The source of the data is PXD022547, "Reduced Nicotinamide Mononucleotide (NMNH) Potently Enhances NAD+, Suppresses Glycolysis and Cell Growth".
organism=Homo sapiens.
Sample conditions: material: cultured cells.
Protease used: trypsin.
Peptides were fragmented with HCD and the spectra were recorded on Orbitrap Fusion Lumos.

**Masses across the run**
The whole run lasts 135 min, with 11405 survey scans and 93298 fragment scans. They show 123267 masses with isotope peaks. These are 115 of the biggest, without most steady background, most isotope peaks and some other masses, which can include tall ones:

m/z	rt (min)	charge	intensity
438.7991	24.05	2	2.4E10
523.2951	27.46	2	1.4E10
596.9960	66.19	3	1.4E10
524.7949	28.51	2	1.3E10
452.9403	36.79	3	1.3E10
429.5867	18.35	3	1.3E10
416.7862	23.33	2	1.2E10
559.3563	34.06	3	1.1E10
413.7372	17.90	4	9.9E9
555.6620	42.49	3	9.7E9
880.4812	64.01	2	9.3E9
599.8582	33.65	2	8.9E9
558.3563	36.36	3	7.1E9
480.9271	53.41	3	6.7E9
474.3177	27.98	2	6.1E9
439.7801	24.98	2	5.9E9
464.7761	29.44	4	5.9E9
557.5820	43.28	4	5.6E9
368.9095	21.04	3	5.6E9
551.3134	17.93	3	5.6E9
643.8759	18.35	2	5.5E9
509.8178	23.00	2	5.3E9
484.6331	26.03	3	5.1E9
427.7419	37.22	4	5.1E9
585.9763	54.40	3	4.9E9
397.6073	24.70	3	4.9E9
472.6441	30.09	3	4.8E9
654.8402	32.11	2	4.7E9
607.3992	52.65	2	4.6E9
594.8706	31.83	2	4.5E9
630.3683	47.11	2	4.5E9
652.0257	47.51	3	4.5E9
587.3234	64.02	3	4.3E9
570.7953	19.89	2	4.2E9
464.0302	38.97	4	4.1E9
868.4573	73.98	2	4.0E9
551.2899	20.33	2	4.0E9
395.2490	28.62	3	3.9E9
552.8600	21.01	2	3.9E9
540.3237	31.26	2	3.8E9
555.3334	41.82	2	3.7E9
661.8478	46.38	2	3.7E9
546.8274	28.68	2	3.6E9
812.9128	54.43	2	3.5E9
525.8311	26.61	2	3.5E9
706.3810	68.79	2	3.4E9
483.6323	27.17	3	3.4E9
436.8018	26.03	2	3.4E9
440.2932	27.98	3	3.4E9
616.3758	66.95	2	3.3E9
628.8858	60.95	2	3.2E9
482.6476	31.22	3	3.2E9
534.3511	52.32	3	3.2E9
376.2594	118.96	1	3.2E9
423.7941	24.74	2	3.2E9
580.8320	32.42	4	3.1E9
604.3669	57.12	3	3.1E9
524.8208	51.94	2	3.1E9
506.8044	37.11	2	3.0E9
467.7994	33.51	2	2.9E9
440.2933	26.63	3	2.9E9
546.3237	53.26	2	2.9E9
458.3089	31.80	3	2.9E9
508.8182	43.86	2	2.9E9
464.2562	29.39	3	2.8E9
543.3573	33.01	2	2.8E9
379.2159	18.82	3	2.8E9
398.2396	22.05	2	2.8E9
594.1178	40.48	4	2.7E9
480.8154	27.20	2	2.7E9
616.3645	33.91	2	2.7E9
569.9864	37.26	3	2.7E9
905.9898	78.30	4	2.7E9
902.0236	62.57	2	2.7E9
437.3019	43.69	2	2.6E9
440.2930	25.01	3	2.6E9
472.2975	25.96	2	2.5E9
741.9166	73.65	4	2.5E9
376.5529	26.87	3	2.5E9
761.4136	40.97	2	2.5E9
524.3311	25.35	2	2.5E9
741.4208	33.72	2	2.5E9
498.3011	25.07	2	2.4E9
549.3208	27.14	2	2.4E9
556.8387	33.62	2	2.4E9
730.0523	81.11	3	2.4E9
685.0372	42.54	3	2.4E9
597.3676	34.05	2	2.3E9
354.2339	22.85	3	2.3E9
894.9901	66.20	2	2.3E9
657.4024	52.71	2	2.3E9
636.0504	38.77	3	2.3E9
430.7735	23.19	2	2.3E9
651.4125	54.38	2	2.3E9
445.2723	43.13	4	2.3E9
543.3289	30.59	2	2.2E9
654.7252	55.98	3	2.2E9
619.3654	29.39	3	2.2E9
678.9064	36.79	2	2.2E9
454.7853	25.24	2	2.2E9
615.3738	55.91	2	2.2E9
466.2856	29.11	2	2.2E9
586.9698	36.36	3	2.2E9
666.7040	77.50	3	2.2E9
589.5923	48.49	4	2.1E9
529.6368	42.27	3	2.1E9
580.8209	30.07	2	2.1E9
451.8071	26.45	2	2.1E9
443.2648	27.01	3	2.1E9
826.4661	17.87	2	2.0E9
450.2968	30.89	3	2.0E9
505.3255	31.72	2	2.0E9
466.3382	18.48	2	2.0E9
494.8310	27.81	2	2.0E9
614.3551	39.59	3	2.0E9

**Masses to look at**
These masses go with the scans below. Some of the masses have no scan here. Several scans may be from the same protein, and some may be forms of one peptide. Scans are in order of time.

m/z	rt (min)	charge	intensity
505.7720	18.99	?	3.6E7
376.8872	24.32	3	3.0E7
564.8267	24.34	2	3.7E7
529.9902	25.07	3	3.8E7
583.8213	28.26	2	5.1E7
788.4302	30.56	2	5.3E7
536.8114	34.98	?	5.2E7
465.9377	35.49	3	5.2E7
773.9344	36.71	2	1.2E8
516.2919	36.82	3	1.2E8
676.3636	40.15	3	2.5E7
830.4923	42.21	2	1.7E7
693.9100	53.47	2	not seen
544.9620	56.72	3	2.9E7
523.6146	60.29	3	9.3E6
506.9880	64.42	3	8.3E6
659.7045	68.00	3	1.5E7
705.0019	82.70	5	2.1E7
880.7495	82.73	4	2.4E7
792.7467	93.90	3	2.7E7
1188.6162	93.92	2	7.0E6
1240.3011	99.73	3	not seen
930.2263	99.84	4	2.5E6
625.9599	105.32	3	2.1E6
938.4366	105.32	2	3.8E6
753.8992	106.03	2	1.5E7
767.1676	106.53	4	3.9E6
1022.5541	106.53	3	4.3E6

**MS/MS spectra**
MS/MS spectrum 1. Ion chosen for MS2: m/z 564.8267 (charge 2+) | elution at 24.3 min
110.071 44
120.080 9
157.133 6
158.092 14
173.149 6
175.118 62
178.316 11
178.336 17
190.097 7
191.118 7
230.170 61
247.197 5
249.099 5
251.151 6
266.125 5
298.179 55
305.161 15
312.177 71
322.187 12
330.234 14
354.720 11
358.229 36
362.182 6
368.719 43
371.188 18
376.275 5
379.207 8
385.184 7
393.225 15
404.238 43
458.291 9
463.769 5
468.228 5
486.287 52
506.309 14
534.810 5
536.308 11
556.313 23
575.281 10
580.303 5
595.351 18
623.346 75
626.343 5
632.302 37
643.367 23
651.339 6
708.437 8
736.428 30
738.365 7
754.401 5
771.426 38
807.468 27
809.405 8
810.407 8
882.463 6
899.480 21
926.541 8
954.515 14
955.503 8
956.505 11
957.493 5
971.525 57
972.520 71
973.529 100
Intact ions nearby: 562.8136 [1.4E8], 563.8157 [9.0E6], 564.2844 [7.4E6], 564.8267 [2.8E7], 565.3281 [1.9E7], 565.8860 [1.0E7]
Peak annotations: 175.12 y(1), 322.19 y(2), 393.23 y(3), 506.31 y(4), 643.37 y(5), 771.43 y(6), 358.23 b(1), 486.29 b(2), 623.35 b(3), 736.43 b(4), 368.72 b(4)(2+), 807.47 b(5), 404.24 b(5)(2+), 158.09 y(1)-NH3, 305.16 y(2)-NH3, 626.34 y(5)-NH3, 754.40 y(6)-NH3, 330.23 a(1), 458.29 a(2), 595.35 a(3), 708.44 a(4), 556.31 precursor-NH3(2+), 251.15 int. HL, 266.13 int. QH, 379.21 int. QHL, 110.07 imm(H), 120.08 imm(F), 230.17 cleaved tag
Likeliest peptide: (tmt)-QQHLAFR
Confidence: almost certain

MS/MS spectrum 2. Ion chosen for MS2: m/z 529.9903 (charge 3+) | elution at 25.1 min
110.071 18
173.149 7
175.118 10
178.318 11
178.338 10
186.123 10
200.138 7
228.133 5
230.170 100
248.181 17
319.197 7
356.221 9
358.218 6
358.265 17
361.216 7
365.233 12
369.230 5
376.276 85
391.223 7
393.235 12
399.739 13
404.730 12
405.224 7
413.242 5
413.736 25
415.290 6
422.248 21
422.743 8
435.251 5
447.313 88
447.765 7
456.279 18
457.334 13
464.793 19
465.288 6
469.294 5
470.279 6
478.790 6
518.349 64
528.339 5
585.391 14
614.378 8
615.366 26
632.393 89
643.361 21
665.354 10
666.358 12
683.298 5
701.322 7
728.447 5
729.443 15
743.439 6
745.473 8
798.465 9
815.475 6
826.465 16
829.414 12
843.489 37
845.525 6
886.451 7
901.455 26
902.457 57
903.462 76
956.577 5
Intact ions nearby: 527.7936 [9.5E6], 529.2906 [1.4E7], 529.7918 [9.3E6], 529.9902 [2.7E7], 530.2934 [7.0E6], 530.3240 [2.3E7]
Peak annotations: 376.28 y(1), 447.31 y(2), 518.35 y(3), 632.39 y(4), 745.47 y(5), 457.33 b(2), 585.39 b(3), 729.44 b(5), 843.49 b(6), 422.25 b(6)(2+), 956.58 b(7), 478.79 b(7)(2+), 358.27 y(1)-H2O, 614.38 y(4)-H2O, 615.37 y(4)-NH3, 728.45 y(5)-NH3, 356.22 b(5)-H2O(2+), 826.47 b(6)-NH3, 413.24 b(6)-H2O(2+), 413.74 b(6)-NH3(2+), 470.28 b(7)-NH3(2+), 200.14 int. VQ-CO, 228.13 int. VQ, 230.17 cleaved tag
Likeliest peptide: K(tmt)VQSGNINAAK(tmt)
Confidence: more likely than not
Competing matches: (tmt)-KVQSGNINAAK(tmt) (less likely)

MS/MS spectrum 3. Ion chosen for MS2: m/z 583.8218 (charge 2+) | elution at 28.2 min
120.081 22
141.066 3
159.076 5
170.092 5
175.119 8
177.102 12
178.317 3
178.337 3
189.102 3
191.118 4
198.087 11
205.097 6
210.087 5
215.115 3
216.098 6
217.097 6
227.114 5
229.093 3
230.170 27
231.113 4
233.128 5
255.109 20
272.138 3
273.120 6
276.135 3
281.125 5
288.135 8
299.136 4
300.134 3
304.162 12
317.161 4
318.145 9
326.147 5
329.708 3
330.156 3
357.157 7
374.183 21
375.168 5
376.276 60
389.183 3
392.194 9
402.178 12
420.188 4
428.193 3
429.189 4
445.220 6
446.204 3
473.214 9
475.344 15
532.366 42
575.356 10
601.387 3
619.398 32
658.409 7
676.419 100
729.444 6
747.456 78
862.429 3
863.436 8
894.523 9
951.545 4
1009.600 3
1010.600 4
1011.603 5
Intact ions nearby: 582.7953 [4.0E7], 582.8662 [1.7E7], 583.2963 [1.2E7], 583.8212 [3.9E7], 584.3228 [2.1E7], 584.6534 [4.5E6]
Peak annotations: 376.28 y(1), 475.34 y(2), 532.37 y(3), 619.40 y(4), 676.42 y(5), 747.46 y(6), 894.52 y(7), 951.55 y(8), 216.10 b(3), 273.12 b(4), 420.19 b(5), 601.39 y(4)-H2O, 658.41 y(5)-H2O, 329.71 y(5)-H2O(2+), 729.44 y(6)-H2O, 198.09 b(3)-H2O, 255.11 b(4)-H2O, 402.18 b(5)-H2O, 473.21 b(6)-H2O, 392.19 a(5), 141.07 int. GT-H2O, 159.08 int. GT, 177.10 int. GF-CO, 205.10 int. GF, 276.14 int. GFA, 120.08 imm(F), 230.17 cleaved tag
Likeliest peptide: GGTGFAGSGVK(tmt)
Confidence: almost certain

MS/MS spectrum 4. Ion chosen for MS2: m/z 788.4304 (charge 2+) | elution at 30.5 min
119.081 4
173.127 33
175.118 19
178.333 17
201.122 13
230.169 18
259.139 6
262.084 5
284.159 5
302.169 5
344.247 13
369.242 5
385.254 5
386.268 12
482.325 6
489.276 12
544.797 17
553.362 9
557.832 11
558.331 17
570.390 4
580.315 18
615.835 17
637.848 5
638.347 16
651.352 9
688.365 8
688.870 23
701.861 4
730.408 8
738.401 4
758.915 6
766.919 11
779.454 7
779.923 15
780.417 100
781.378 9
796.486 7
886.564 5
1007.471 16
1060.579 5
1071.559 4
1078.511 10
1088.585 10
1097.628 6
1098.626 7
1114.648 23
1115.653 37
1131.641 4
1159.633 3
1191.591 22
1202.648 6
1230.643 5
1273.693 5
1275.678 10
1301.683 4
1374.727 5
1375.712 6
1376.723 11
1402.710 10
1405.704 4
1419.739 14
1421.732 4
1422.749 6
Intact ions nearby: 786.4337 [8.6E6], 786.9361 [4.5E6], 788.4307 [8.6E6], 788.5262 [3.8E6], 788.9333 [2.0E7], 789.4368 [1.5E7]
Peak annotations: 175.12 y(1), 385.25 y(3), 886.56 y(6), 1114.65 y(8), 557.83 y(8)(2+), 637.85 y(9)(2+), 1375.71 y(10), 688.37 y(10)(2+), 201.12 b(2), 302.17 b(3), 1191.59 b(9), 1097.63 y(8)-NH3, 284.16 b(3)-H2O, 173.13 a(2), 779.92 precursor-NH3(2+), 730.41 int. PMSGK(tmt), 230.17 cleaved tag, 1098.63 y(8)-NH3 iso1
Likeliest peptide: TVTC(cam)PMSGK(tmt)PLR
Confidence: almost certain

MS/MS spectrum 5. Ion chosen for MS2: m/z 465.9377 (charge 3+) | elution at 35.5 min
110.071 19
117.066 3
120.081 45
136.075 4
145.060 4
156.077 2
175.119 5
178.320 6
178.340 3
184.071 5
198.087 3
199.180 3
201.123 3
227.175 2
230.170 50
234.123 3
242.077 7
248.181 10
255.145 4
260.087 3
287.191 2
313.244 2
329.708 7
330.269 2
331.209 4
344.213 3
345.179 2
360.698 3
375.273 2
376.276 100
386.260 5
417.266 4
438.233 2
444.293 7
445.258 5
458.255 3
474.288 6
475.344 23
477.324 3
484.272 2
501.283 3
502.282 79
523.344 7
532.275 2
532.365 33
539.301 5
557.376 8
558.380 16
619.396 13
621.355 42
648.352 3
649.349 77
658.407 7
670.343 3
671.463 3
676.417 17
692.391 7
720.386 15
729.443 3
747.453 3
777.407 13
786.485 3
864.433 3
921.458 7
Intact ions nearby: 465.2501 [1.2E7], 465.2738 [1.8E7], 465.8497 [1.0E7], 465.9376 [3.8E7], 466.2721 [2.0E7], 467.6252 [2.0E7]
Against scan 3, the neutral mass is about 229.16 Da heavier. Recurring here: scan 3's y(1), y(2), y(3), y(4), y(5) and y(6). Shifted by that mass: that scan's b(3) to 445.26, b(4) to 502.28, b(5) to 649.35.
Peak annotations: 376.28 y(1), 475.34 y(2), 532.37 y(3), 619.40 y(4), 676.42 y(5), 747.45 y(6), 287.19 b(1), 344.21 b(2), 445.26 b(3), 502.28 b(4), 649.35 b(5), 720.39 b(6), 777.41 b(7), 864.43 b(8), 921.46 b(9), 658.41 y(5)-H2O, 329.71 y(5)-H2O(2+), 729.44 y(6)-H2O, 484.27 b(4)-H2O, 417.27 a(3), 474.29 a(4), 621.36 a(5), 692.39 a(6), 117.07 int. GS-CO, 145.06 int. GS, 120.08 imm(F), 230.17 cleaved tag
Likeliest peptide: (tmt)-GGTGFAGSGVK(tmt)
Confidence: almost certain

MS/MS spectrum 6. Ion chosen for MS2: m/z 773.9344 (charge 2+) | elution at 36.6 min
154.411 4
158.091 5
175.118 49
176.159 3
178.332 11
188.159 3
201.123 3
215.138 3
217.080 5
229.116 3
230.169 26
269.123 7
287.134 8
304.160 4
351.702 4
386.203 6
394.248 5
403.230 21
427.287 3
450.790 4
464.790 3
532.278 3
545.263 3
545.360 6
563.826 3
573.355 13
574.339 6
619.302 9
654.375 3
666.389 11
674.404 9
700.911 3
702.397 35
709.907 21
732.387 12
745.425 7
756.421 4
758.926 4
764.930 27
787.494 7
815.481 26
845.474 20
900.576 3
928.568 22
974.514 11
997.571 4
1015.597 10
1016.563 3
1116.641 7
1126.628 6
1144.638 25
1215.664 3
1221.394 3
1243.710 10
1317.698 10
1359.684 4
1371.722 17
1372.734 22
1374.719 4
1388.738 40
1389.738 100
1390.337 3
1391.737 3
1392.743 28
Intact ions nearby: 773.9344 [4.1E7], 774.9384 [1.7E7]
Peak annotations: 175.12 y(1), 304.16 y(2), 403.23 y(3), 619.30 y(5), 732.39 y(6), 845.47 y(7), 974.51 y(8), 666.39 y(9)(2+), 709.91 y(10)(2+), 745.43 y(11)(2+), 573.36 b(4), 702.40 b(5), 815.48 b(6), 928.57 b(7), 464.79 b(7)(2+), 1015.60 b(8), 1144.64 b(9), 1243.71 b(10), 158.09 y(1)-NH3, 287.13 y(2)-NH3, 386.20 y(3)-NH3, 1126.63 b(9)-H2O, 545.36 a(4), 674.40 a(5), 900.58 a(7), 1116.64 a(9), 764.93 precursor-H2O(2+), 201.12 int. LS, 217.08 int. SE, 229.12 int. EV, 574.34 int. SK(tmt)E, 230.17 cleaved tag
Likeliest peptide: GASK(tmt)EILSEVER
Confidence: almost certain

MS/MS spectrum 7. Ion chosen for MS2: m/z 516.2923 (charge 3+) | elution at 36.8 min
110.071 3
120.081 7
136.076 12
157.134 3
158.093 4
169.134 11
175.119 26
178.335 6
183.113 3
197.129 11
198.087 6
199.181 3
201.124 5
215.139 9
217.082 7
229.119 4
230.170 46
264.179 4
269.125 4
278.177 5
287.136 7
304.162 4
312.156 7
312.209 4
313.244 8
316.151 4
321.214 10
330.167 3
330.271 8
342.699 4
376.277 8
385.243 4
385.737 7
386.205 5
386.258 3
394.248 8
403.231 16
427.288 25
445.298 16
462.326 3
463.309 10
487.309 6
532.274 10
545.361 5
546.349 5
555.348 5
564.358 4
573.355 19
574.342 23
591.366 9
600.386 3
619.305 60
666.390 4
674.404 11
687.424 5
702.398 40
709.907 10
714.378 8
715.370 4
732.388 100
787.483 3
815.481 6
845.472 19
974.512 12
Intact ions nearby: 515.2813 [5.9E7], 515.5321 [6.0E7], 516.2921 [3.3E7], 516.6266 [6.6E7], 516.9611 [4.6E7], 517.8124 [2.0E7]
The same neutral mass as scan 6, at another charge and at about the same time. Shared peaks include scan 6's y(2), y(3), y(5), y(6), y(7), y(8), y(9)(2+) and y(10)(2+).
Peak annotations: 175.12 y(1), 304.16 y(2), 403.23 y(3), 532.27 y(4), 619.31 y(5), 732.39 y(6), 845.47 y(7), 974.51 y(8), 666.39 y(9)(2+), 709.91 y(10)(2+), 573.36 b(4), 702.40 b(5), 815.48 b(6), 158.09 y(1)-NH3, 287.14 y(2)-NH3, 386.21 y(3)-NH3, 714.38 y(6)-H2O, 198.09 b(3)-H2O, 555.35 b(4)-H2O, 278.18 b(4)-H2O(2+), 342.70 b(5)-H2O(2+), 545.36 a(4), 674.40 a(5), 787.48 a(6), 183.11 int. LS-H2O, 201.12 int. LS, 217.08 int. SE, 229.12 int. EV, 312.16 int. LSE-H2O, 316.15 int. SEV, 330.17 int. LSE, 427.29 int. SK(tmt)-H2O, 445.30 int. SK(tmt), 487.31 int. K(tmt)E, 574.34 int. SK(tmt)E, 687.42 int. SK(tmt)EI, 230.17 cleaved tag
Likeliest peptide: GASK(tmt)EILSEVER
Confidence: almost certain

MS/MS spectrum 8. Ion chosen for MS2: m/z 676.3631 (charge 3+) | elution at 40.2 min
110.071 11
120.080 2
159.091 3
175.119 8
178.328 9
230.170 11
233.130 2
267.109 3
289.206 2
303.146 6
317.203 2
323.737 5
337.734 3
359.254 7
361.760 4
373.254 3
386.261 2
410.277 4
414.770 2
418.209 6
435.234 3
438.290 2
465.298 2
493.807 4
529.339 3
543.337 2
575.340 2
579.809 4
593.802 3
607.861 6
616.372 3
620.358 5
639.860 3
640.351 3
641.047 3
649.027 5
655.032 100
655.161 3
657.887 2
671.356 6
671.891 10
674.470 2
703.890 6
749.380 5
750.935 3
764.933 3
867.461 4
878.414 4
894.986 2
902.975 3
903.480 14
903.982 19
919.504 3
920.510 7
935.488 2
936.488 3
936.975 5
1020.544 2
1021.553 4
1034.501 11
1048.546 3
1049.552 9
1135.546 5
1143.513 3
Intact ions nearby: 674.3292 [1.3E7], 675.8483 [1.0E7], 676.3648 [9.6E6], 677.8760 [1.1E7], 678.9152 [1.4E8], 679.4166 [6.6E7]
Peak annotations: 175.12 y(1), 435.23 y(3), 749.38 y(5), 878.41 y(6), 1034.50 y(8), 1135.55 y(9), 317.20 b(1), 674.47 b(2), 337.73 b(2)(2+), 373.25 b(3)(2+), 575.34 b(7)(2+), 639.86 b(8)(2+), 703.89 b(9)(2+), 418.21 y(3)-NH3, 289.21 a(1), 655.03 precursor-CH4SO(3+), 159.09 imm(W), 230.17 cleaved tag
Likeliest peptide: (tmt)-SK(tmt)AM(ox)TGVEQWPYR
Confidence: almost certain

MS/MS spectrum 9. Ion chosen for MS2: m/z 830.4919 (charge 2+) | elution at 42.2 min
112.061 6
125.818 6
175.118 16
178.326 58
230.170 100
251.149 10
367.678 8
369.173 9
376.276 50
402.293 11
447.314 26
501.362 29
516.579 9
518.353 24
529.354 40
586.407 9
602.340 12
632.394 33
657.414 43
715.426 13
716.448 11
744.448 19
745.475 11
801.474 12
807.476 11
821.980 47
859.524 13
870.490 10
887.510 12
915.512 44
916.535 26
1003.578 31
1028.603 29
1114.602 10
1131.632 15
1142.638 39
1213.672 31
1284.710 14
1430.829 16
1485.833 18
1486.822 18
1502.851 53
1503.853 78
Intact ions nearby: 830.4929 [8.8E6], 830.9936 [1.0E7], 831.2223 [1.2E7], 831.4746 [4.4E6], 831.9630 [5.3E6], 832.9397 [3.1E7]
Peak annotations: 376.28 y(1), 447.31 y(2), 518.35 y(3), 632.39 y(4), 745.48 y(5), 859.52 y(6), 916.54 y(7), 1003.58 y(8), 1131.63 y(9), 529.35 b(2), 657.41 b(3), 744.45 b(4), 801.47 b(5), 915.51 b(6), 1028.60 b(7), 1142.64 b(8), 1213.67 b(9), 1284.71 b(10), 1114.60 y(9)-NH3, 402.29 a(1), 501.36 a(2), 716.45 a(4), 887.51 a(6), 821.98 precursor-NH3(2+), 230.17 cleaved tag
Likeliest peptide: (tmt)-K(lac)VQSGNINAAK(tmt)
Confidence: more likely than not

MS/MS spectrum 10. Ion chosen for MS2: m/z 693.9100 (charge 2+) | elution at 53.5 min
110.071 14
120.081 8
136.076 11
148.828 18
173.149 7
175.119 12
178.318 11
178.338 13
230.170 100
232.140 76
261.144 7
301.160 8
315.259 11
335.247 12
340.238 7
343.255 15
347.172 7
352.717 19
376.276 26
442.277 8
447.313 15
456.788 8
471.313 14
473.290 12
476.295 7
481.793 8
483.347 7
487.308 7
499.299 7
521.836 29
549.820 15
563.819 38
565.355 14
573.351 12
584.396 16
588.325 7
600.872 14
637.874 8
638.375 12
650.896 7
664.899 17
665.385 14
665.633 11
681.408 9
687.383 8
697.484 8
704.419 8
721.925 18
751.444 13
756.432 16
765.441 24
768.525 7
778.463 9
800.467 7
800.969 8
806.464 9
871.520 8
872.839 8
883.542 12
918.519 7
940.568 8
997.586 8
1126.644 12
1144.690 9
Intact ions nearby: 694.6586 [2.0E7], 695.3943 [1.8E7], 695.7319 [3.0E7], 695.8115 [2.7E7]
Peak annotations: none made
Likeliest peptide: no peptide assigned

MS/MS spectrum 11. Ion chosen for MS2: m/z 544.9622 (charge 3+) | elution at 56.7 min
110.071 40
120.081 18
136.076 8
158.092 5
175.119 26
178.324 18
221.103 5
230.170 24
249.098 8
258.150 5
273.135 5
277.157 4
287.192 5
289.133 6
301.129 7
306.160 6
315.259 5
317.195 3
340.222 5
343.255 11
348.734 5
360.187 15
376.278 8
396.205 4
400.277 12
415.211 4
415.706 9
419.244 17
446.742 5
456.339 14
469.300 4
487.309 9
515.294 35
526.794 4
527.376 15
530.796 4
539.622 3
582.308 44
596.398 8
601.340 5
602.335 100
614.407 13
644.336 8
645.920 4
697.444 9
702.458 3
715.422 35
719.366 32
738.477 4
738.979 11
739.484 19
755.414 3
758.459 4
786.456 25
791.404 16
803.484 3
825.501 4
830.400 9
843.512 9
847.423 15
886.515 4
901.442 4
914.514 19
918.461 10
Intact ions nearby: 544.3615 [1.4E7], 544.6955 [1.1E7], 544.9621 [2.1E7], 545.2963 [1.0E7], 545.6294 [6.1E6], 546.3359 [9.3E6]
Peak annotations: 175.12 y(1), 306.16 y(2), 419.24 y(3), 582.31 y(4), 719.37 y(5), 360.19 y(5)(2+), 847.42 y(6), 918.46 y(7), 287.19 b(1), 400.28 b(2), 487.31 b(3), 602.34 b(4), 715.42 b(5), 786.46 b(6), 914.51 b(7), 158.09 y(1)-NH3, 289.13 y(2)-NH3, 830.40 y(6)-NH3, 415.71 y(6)-NH3(2+), 901.44 y(7)-NH3, 469.30 b(3)-H2O, 758.46 a(6), 886.52 a(7), 273.14 int. HY-CO, 277.16 int. YL, 301.13 int. HY, 110.07 imm(H), 136.08 imm(Y), 230.17 cleaved tag
Likeliest peptide: (tmt)-GISDLAQHYLMR
Confidence: almost certain

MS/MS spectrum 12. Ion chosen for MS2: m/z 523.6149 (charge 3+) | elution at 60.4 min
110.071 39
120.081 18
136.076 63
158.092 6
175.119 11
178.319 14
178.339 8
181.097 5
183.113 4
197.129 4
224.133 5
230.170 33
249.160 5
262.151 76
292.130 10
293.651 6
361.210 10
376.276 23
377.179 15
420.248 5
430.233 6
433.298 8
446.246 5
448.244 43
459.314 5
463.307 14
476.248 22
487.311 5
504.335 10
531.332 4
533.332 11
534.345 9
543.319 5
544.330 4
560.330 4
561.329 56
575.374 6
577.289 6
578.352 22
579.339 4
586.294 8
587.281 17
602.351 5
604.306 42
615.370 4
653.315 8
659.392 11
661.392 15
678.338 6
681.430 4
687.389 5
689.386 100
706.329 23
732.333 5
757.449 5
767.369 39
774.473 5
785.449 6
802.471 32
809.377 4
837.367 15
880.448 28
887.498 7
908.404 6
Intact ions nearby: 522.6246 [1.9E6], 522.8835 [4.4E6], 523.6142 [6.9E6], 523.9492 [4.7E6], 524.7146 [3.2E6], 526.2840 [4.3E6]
Peak annotations: 175.12 y(1), 262.15 y(2), 377.18 y(3), 476.25 y(4), 604.31 y(5), 767.37 y(6), 880.45 y(7), 361.21 b(1), 448.24 b(2), 561.33 b(3), 689.39 b(4), 802.47 b(5), 158.09 y(1)-NH3, 586.29 y(5)-H2O, 587.28 y(5)-NH3, 293.65 y(5)-H2O(2+), 430.23 b(2)-H2O, 543.32 b(3)-H2O, 785.45 b(5)-NH3, 420.25 a(2), 533.33 a(3), 661.39 a(4), 774.47 a(5), 292.13 int. YQ, 136.08 imm(Y), 230.17 cleaved tag
Likeliest peptide: (tmt)-MSLQLYQVDSR
Confidence: almost certain

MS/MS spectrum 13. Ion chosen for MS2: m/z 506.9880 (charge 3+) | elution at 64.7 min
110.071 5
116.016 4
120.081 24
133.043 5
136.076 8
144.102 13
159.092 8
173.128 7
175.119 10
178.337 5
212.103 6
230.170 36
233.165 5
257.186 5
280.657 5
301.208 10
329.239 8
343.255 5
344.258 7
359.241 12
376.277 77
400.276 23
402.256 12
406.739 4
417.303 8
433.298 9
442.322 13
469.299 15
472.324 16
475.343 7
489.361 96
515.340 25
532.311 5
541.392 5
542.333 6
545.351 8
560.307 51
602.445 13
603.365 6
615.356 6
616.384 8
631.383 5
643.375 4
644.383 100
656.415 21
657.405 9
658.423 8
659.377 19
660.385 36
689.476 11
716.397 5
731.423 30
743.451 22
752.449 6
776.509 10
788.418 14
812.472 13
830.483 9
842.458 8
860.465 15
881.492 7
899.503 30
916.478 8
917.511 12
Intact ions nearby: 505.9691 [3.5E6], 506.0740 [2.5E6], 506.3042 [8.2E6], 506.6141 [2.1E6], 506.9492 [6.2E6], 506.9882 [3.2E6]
Peak annotations: 376.28 y(1), 489.36 y(2), 602.45 y(3), 689.48 y(4), 776.51 y(5), 301.21 b(1), 402.26 b(2), 515.34 b(3), 644.38 b(4), 743.45 b(5), 830.48 b(6), 917.51 b(7), 812.47 b(6)-H2O, 899.50 b(7)-H2O, 616.38 a(4), 230.17 cleaved tag
Likeliest peptide: (tmt)-ATLEVSSIIK(tmt)
Confidence: almost certain

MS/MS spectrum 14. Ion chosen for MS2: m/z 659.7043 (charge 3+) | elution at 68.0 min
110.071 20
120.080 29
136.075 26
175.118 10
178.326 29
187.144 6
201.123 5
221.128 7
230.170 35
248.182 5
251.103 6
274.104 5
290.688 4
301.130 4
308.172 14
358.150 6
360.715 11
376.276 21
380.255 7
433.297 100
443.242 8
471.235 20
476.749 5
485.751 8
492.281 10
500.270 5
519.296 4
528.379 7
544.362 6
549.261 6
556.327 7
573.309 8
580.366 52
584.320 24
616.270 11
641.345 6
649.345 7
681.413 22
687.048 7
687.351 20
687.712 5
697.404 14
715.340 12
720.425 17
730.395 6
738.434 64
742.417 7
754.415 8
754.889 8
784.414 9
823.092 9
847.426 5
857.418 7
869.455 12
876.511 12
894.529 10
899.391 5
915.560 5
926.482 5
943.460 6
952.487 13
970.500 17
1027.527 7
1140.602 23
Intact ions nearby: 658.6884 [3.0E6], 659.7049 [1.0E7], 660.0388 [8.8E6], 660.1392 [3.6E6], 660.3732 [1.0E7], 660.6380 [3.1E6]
Peak annotations: 376.28 y(1), 433.30 y(2), 580.37 y(3), 290.69 y(3)(2+), 681.41 y(4), 738.43 y(5), 894.53 y(7), 308.17 b(3), 471.24 b(4), 584.32 b(5), 697.40 b(6), 869.46 b(8), 970.50 b(9), 485.75 b(9)(2+), 1140.60 b(11), 720.43 y(5)-H2O, 360.72 y(5)-H2O(2+), 876.51 y(7)-H2O, 952.49 b(9)-H2O, 476.75 b(9)-H2O(2+), 443.24 a(4), 556.33 a(5), 274.10 int. GDT, 301.13 int. HY, 358.15 int. GHY, 110.07 imm(H), 120.08 imm(F), 136.08 imm(Y), 230.17 cleaved tag
Likeliest peptide: IGHYILGDTLGVGTFGK(tmt)
Confidence: almost certain

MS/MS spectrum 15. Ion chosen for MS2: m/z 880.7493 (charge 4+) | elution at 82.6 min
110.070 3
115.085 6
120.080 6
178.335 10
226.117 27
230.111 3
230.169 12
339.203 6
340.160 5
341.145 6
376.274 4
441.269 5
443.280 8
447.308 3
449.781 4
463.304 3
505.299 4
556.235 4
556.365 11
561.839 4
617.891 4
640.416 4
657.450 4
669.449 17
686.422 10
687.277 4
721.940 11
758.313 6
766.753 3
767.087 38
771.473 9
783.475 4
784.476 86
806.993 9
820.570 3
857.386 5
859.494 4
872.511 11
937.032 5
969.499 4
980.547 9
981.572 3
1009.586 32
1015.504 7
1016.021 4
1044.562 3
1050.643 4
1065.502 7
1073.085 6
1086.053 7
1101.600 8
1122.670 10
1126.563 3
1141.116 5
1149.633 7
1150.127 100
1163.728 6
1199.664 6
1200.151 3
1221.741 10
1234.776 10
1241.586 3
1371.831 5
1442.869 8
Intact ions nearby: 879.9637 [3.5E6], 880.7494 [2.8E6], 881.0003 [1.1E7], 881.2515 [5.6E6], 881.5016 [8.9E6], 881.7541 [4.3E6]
Peak annotations: 376.27 y(1), 463.30 y(2), 820.57 y(3), 1163.73 y(6), 1234.78 y(7), 617.89 y(7)(2+), 1371.83 y(8), 686.42 y(8)(2+), 1442.87 y(9), 721.94 y(9)(2+), 771.47 y(10)(2+), 806.99 y(11)(2+), 872.51 y(12)(2+), 937.03 y(13)(2+), 980.55 y(14)(2+), 1073.09 y(17)(2+), 1101.60 y(18)(2+), 1150.13 y(19)(2+), 767.09 y(19)(3+), 1199.66 y(20)(2+), 443.28 b(2), 556.37 b(3), 669.45 b(4), 784.48 b(5), 1009.59 b(7), 1122.67 b(8), 1221.74 b(9), 1141.12 y(19)-H2O(2+), 226.12 int. PQ, 339.20 int. PQL, 340.16 int. PGGGA, 341.15 int. DPQ, 441.27 int. VLLD, 110.07 imm(H), 230.17 cleaved tag
Likeliest peptide: (tmt)-NVLLDPQLVPGGGASEMAVAHALTEK(tmt)SK(tmt)
Confidence: almost certain

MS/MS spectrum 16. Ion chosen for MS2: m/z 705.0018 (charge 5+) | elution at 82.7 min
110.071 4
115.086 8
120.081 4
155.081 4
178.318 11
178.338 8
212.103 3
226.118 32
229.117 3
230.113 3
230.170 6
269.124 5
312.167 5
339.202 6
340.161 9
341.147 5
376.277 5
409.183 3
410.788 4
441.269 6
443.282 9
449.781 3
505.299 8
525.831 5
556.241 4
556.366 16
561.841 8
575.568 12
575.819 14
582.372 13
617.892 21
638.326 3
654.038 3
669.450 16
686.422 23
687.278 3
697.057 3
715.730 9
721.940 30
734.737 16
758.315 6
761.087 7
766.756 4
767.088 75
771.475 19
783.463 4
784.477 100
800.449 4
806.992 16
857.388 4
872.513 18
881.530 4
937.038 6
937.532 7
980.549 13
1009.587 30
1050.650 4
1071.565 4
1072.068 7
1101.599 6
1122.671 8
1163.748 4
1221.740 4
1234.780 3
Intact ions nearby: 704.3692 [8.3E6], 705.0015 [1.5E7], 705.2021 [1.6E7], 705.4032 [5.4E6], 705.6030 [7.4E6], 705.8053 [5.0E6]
Peak annotations: 376.28 y(1), 410.79 y(3)(2+), 1050.65 y(5), 525.83 y(5)(2+), 1163.75 y(6), 582.37 y(6)(2+), 1234.78 y(7), 617.89 y(7)(2+), 686.42 y(8)(2+), 721.94 y(9)(2+), 771.48 y(10)(2+), 806.99 y(11)(2+), 872.51 y(12)(2+), 937.04 y(13)(2+), 980.55 y(14)(2+), 654.04 y(14)(3+), 715.73 y(17)(3+), 1101.60 y(18)(2+), 734.74 y(18)(3+), 767.09 y(19)(3+), 443.28 b(2), 556.37 b(3), 669.45 b(4), 784.48 b(5), 881.53 b(6), 1009.59 b(7), 1122.67 b(8), 1221.74 b(9), 155.08 int. PG, 212.10 int. PGG, 226.12 int. PQ, 229.12 int. LD, 269.12 int. PGGG, 339.20 int. PQL, 340.16 int. PGGGA, 341.15 int. DPQ, 441.27 int. VLLD, 110.07 imm(H), 230.17 cleaved tag, 937.53 y(13)(2+) iso1
Likeliest peptide: (tmt)-NVLLDPQLVPGGGASEMAVAHALTEK(tmt)SK(tmt) via the M+1 peak
Confidence: almost certain

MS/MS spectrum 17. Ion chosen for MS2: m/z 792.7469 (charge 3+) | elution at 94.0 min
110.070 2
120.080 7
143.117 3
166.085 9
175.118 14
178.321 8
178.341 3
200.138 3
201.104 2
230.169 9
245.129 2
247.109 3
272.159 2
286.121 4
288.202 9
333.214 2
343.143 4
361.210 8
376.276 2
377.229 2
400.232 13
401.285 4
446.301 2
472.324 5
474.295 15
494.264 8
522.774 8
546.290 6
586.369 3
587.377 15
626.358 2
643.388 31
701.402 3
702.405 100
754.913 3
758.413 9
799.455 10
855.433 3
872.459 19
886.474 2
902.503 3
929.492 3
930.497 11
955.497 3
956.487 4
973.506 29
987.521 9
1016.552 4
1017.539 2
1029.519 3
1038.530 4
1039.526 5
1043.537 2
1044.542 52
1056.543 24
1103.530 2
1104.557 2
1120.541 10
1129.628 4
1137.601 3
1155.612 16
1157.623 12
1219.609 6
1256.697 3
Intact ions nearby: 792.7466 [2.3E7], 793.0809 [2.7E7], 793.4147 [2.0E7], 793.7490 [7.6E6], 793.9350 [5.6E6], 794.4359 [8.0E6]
Peak annotations: 175.12 y(1), 288.20 y(2), 401.29 y(3), 472.32 y(4), 586.37 y(5), 643.39 y(6), 758.41 y(7), 872.46 y(8), 973.51 y(9), 1120.54 y(10), 1219.61 y(11), 361.21 b(1), 474.30 b(2), 587.38 b(3), 702.41 b(4), 799.46 b(5), 930.50 b(6), 987.52 b(7), 1044.54 b(8), 1157.62 b(9), 1256.70 b(10), 626.36 y(6)-NH3, 855.43 y(8)-NH3, 955.50 y(9)-H2O, 956.49 y(9)-NH3, 1056.54 y(10)-CH4SO, 1155.61 y(11)-CH4SO, 333.21 a(1), 446.30 a(2), 902.50 a(6), 1016.55 a(8), 1129.63 a(9), 247.11 int. VM(ox), 286.12 int. PMG, 343.14 int. PMGG, 230.17 cleaved tag
Likeliest peptide: (tmt)-MLLDPMGGIVM(ox)TNDGNAILR
Confidence: almost certain

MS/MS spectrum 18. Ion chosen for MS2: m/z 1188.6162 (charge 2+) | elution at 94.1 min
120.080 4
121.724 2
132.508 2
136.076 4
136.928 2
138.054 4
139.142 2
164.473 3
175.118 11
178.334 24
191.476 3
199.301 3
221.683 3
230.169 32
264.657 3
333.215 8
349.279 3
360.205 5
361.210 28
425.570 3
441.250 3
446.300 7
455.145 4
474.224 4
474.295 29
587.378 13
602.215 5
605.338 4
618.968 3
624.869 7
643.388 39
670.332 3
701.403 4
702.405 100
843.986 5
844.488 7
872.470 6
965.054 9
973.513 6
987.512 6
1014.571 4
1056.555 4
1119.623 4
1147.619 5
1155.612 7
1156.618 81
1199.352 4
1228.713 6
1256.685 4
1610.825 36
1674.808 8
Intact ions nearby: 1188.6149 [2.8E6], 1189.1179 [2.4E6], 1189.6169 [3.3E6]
Same neutral mass as scan 17, in a different charge state and at about the same time. Recurring here: that scan's b(3), b(4), b(7), b(10), y(1), y(6), y(8) and y(9).
Peak annotations: 175.12 y(1), 643.39 y(6), 872.47 y(8), 973.51 y(9), 1674.81 y(16), 361.21 b(1), 474.30 b(2), 587.38 b(3), 702.41 b(4), 987.51 b(7), 1256.69 b(10), 1155.61 y(11)-CH4SO, 1610.83 y(16)-CH4SO, 333.22 a(1), 446.30 a(2), 1156.62 precursor-CH4SO(2+), 230.17 cleaved tag
Likeliest peptide: (tmt)-MLLDPMGGIVM(ox)TNDGNAILR
Confidence: highly likely

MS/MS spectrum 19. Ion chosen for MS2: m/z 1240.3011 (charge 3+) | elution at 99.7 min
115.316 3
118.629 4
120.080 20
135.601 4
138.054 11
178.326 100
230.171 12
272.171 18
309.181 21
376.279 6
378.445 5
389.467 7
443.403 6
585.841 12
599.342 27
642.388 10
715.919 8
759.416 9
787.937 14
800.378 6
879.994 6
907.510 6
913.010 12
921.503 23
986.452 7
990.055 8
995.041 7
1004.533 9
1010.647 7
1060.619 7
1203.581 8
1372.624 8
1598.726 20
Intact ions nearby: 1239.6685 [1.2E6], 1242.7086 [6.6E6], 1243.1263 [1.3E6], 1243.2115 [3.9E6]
Peak annotations: 272.17 y(2), 986.45 y(8), 1372.62 y(12), 1598.73 y(14), 1010.65 b(4), 585.84 b(5)(2+), 642.39 b(6)(2+), 715.92 b(7)(2+), 787.94 b(9)(2+), 879.99 b(11)(2+), 921.50 b(12)-H2O(2+), 995.04 b(13)-H2O(2+), 120.08 imm(F), 230.17 cleaved tag
Likeliest peptide: (tmt)-K(tmt)FYLC(cam)LFSGPSTFIPEGLSENQDEVEPR via the M+1 peak
Confidence: highly likely

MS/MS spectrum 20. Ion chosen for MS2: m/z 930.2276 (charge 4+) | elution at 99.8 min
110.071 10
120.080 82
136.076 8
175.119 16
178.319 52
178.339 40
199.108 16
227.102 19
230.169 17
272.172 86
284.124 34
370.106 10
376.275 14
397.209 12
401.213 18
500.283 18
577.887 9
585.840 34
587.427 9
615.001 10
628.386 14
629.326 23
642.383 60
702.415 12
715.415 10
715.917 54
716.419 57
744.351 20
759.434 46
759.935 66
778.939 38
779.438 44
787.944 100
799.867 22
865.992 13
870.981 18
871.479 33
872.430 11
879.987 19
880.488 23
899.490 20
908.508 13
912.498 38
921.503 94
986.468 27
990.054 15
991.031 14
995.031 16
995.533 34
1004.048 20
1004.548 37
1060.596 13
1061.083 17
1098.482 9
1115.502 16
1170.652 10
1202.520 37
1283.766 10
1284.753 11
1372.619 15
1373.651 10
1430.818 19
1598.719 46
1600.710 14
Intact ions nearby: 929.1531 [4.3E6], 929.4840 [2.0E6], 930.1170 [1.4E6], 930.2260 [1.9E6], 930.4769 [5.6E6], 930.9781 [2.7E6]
Peak annotations: 175.12 y(1), 272.17 y(2), 401.21 y(3), 500.28 y(4), 629.33 y(5), 744.35 y(6), 1115.50 y(9), 1202.52 y(10), 1372.62 y(12), 1598.72 y(14), 799.87 y(14)(2+), 587.43 b(1), 585.84 b(5)(2+), 1283.77 b(6), 642.38 b(6)(2+), 1430.82 b(7), 715.92 b(7)(2+), 759.43 b(8)(2+), 787.94 b(9)(2+), 879.99 b(11)(2+), 1004.05 b(13)(2+), 1060.60 b(14)(2+), 1098.48 y(9)-NH3, 778.94 b(9)-H2O(2+), 779.44 b(9)-NH3(2+), 870.98 b(11)-H2O(2+), 871.48 b(11)-NH3(2+), 921.50 b(12)-H2O(2+), 995.03 b(13)-H2O(2+), 995.53 b(13)-NH3(2+), 199.11 int. PE-CO, 227.10 int. PE, 284.12 int. PEG, 397.21 int. IPEG, 120.08 imm(F), 136.08 imm(Y), 230.17 cleaved tag, 716.42 b(7)(2+) iso1, 759.94 b(8)(2+) iso1, 880.49 b(11)(2+) iso1, 1004.55 b(13)(2+) iso1
Likeliest peptide: (tmt)-K(tmt)FYLC(cam)LFSGPSTFIPEGLSENQDEVEPR
Confidence: almost certain

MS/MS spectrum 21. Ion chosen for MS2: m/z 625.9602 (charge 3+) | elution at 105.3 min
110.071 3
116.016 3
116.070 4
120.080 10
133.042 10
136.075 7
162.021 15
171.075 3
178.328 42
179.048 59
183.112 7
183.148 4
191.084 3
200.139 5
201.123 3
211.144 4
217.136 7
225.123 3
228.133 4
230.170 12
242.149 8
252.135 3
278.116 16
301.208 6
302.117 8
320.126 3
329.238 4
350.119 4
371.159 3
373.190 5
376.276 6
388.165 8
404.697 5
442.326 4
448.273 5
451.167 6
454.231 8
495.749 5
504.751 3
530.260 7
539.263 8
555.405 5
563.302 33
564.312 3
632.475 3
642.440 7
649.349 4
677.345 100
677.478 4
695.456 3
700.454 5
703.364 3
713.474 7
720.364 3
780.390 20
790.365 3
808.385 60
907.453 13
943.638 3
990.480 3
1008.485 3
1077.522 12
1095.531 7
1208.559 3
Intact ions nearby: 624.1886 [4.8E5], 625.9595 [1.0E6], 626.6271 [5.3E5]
Peak annotations: 179.05 y(1), 278.12 y(2), 301.21 b(1), 448.27 b(2), 563.30 b(3), 677.35 b(4), 808.39 b(5), 907.45 b(6), 1095.53 b(8), 388.17 y(3)-H2O, 990.48 b(7)-H2O, 1077.52 b(8)-H2O, 1208.56 b(9)-H2O, 649.35 a(4), 780.39 a(5), 183.11 int. VT-H2O, 200.14 int. QV-CO, 201.12 int. VT, 228.13 int. QV, 242.15 int. IQ, 302.12 int. TSM-H2O, 320.13 int. TSM, 350.12 int. SMM, 373.19 int. MIQ, 451.17 int. TSMM, 120.08 imm(F), 133.04 imm(C(cam)), 230.17 cleaved tag
Likeliest peptide: (tmt)-AFDNMVTSMMIQVC(cam)
Confidence: almost certain

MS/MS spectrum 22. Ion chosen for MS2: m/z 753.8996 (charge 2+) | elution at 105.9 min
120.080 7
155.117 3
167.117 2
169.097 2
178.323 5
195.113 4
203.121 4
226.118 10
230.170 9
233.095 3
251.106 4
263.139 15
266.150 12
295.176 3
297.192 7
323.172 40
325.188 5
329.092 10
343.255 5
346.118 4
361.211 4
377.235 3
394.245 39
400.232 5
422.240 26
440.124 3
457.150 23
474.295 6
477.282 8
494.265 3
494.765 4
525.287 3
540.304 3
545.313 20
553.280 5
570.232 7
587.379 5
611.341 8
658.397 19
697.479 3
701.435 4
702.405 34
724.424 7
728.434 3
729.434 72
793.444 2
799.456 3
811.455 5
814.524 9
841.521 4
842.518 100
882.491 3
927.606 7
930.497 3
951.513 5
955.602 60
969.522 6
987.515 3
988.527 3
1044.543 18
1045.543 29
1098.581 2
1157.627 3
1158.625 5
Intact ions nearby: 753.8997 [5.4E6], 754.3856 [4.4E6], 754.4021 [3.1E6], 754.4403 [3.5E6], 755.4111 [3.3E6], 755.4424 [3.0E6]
Against scan 18, this peptide measures about 869.43 Da lighter. Shared peaks include that scan's b(1), b(2), b(3), b(4) and b(7).
Peak annotations: 251.11 y(2), 361.21 b(1), 474.30 b(2), 587.38 b(3), 702.41 b(4), 799.46 b(5), 930.50 b(6), 987.52 b(7), 1044.54 b(8), 1157.63 b(9), 233.10 y(2)-H2O, 230.17 cleaved tag
Likeliest peptide: (tmt)-MLLDPMGGIVMT
Confidence: highly likely

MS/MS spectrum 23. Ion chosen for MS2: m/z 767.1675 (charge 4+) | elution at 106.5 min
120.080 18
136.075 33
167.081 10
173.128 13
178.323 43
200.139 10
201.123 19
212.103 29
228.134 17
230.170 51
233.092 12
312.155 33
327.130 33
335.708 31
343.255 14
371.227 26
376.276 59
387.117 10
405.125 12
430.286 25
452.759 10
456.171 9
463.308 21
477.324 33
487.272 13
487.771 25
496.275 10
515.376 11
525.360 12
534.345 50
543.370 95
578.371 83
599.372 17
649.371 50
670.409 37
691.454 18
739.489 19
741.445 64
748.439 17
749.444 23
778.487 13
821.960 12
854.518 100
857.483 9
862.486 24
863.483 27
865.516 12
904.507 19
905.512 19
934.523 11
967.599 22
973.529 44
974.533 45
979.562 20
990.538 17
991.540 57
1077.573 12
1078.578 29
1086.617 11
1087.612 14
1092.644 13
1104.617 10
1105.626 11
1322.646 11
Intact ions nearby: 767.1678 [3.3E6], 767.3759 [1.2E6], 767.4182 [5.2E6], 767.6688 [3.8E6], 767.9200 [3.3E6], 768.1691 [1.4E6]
Peak annotations: 376.28 y(1), 477.32 y(2), 578.37 y(3), 691.45 y(4), 778.49 y(5), 865.52 y(6), 979.56 y(7), 1092.64 y(8), 343.26 b(1), 430.29 b(2), 543.37 b(3), 739.49 b(5), 854.52 b(6), 967.60 b(7), 525.36 b(3)-H2O, 515.38 a(3), 312.16 int. PVD, 405.13 int. SDSD, 230.17 cleaved tag
Likeliest peptide: (tmt)-ISIPVDISDSDMMLNIINSSITTK(tmt)
Confidence: almost certain

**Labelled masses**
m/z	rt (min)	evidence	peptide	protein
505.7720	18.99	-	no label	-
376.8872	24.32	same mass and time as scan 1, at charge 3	(tmt)-QQHLAFR	TSR1
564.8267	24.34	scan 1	(tmt)-QQHLAFR	TSR1
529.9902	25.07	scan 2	K(tmt)VQSGNINAAK(tmt) (site uncertain)	CCT3
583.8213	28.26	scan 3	GGTGFAGSGVK(tmt)	NOSIP
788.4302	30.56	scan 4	TVTC(cam)PMSGK(tmt)PLR	NOSIP
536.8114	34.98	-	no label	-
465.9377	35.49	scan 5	(tmt)-GGTGFAGSGVK(tmt)	NOSIP
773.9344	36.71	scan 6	GASK(tmt)EILSEVER	CCT3
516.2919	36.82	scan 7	GASK(tmt)EILSEVER	CCT3
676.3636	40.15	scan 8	(tmt)-SK(tmt)AM(ox)TGVEQWPYR	CCT3
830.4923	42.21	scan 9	(tmt)-K(lac)VQSGNINAAK(tmt) (uncertain)	CCT3, if the peptide is right
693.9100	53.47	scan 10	no label	-
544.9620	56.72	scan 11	(tmt)-GISDLAQHYLMR	CCT3
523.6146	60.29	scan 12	(tmt)-MSLQLYQVDSR	PRKAA1
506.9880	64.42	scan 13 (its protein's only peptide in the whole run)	(tmt)-ATLEVSSIIK(tmt)	ARFGAP3 (rests on one peptide)
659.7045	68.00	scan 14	IGHYILGDTLGVGTFGK(tmt)	PRKAA1
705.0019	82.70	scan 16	(tmt)-NVLLDPQLVPGGGASEMAVAHALTEK(tmt)SK(tmt) via the M+1 peak	CCT3
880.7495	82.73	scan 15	(tmt)-NVLLDPQLVPGGGASEMAVAHALTEK(tmt)SK(tmt)	CCT3
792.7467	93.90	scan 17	(tmt)-MLLDPMGGIVM(ox)TNDGNAILR	CCT3
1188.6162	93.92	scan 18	(tmt)-MLLDPMGGIVM(ox)TNDGNAILR	CCT3
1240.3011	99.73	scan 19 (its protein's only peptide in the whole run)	(tmt)-K(tmt)FYLC(cam)LFSGPSTFIPEGLSENQDEVEPR via the M+1 peak	BUD23 (rests on one peptide)
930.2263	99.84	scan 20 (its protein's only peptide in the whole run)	(tmt)-K(tmt)FYLC(cam)LFSGPSTFIPEGLSENQDEVEPR	BUD23 (rests on one peptide)
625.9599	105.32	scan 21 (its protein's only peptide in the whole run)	(tmt)-AFDNMVTSMMIQVC(cam)	TRAPPC2L (rests on one peptide)
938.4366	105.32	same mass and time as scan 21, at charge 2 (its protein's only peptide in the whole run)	(tmt)-AFDNMVTSMMIQVC(cam)	TRAPPC2L (rests on one peptide)
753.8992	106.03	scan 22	(tmt)-MLLDPMGGIVMT	CCT3
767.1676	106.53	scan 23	(tmt)-ISIPVDISDSDMMLNIINSSITTK(tmt)	CCT3
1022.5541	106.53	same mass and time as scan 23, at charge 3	(tmt)-ISIPVDISDSDMMLNIINSSITTK(tmt)	CCT3

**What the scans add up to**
- Scans 2, 6, 7, 8, 11, 15, 16, 17, 18, 22 and 23: 8 peptides of T-complex protein 1 subunit gamma (CCT3, P49368). These scans cover residues 21-31, 49-68, 140-163, 295-306, 378-389 and 400-438 of its 545 residues. Scan 9 may belong here too.
- Scans 3, 4 and 5: 2 peptides of Nitric oxide synthase-interacting protein (NOSIP, Q9Y314). These scans cover residues 182-193 and 279-289 of its 301 residues.
- Scans 12 and 14: 2 peptides of 5'-AMP-activated protein kinase catalytic subunit alpha-1 (PRKAA1, Q13131). These scans cover residues 24-40 and 458-468 of its 559 residues.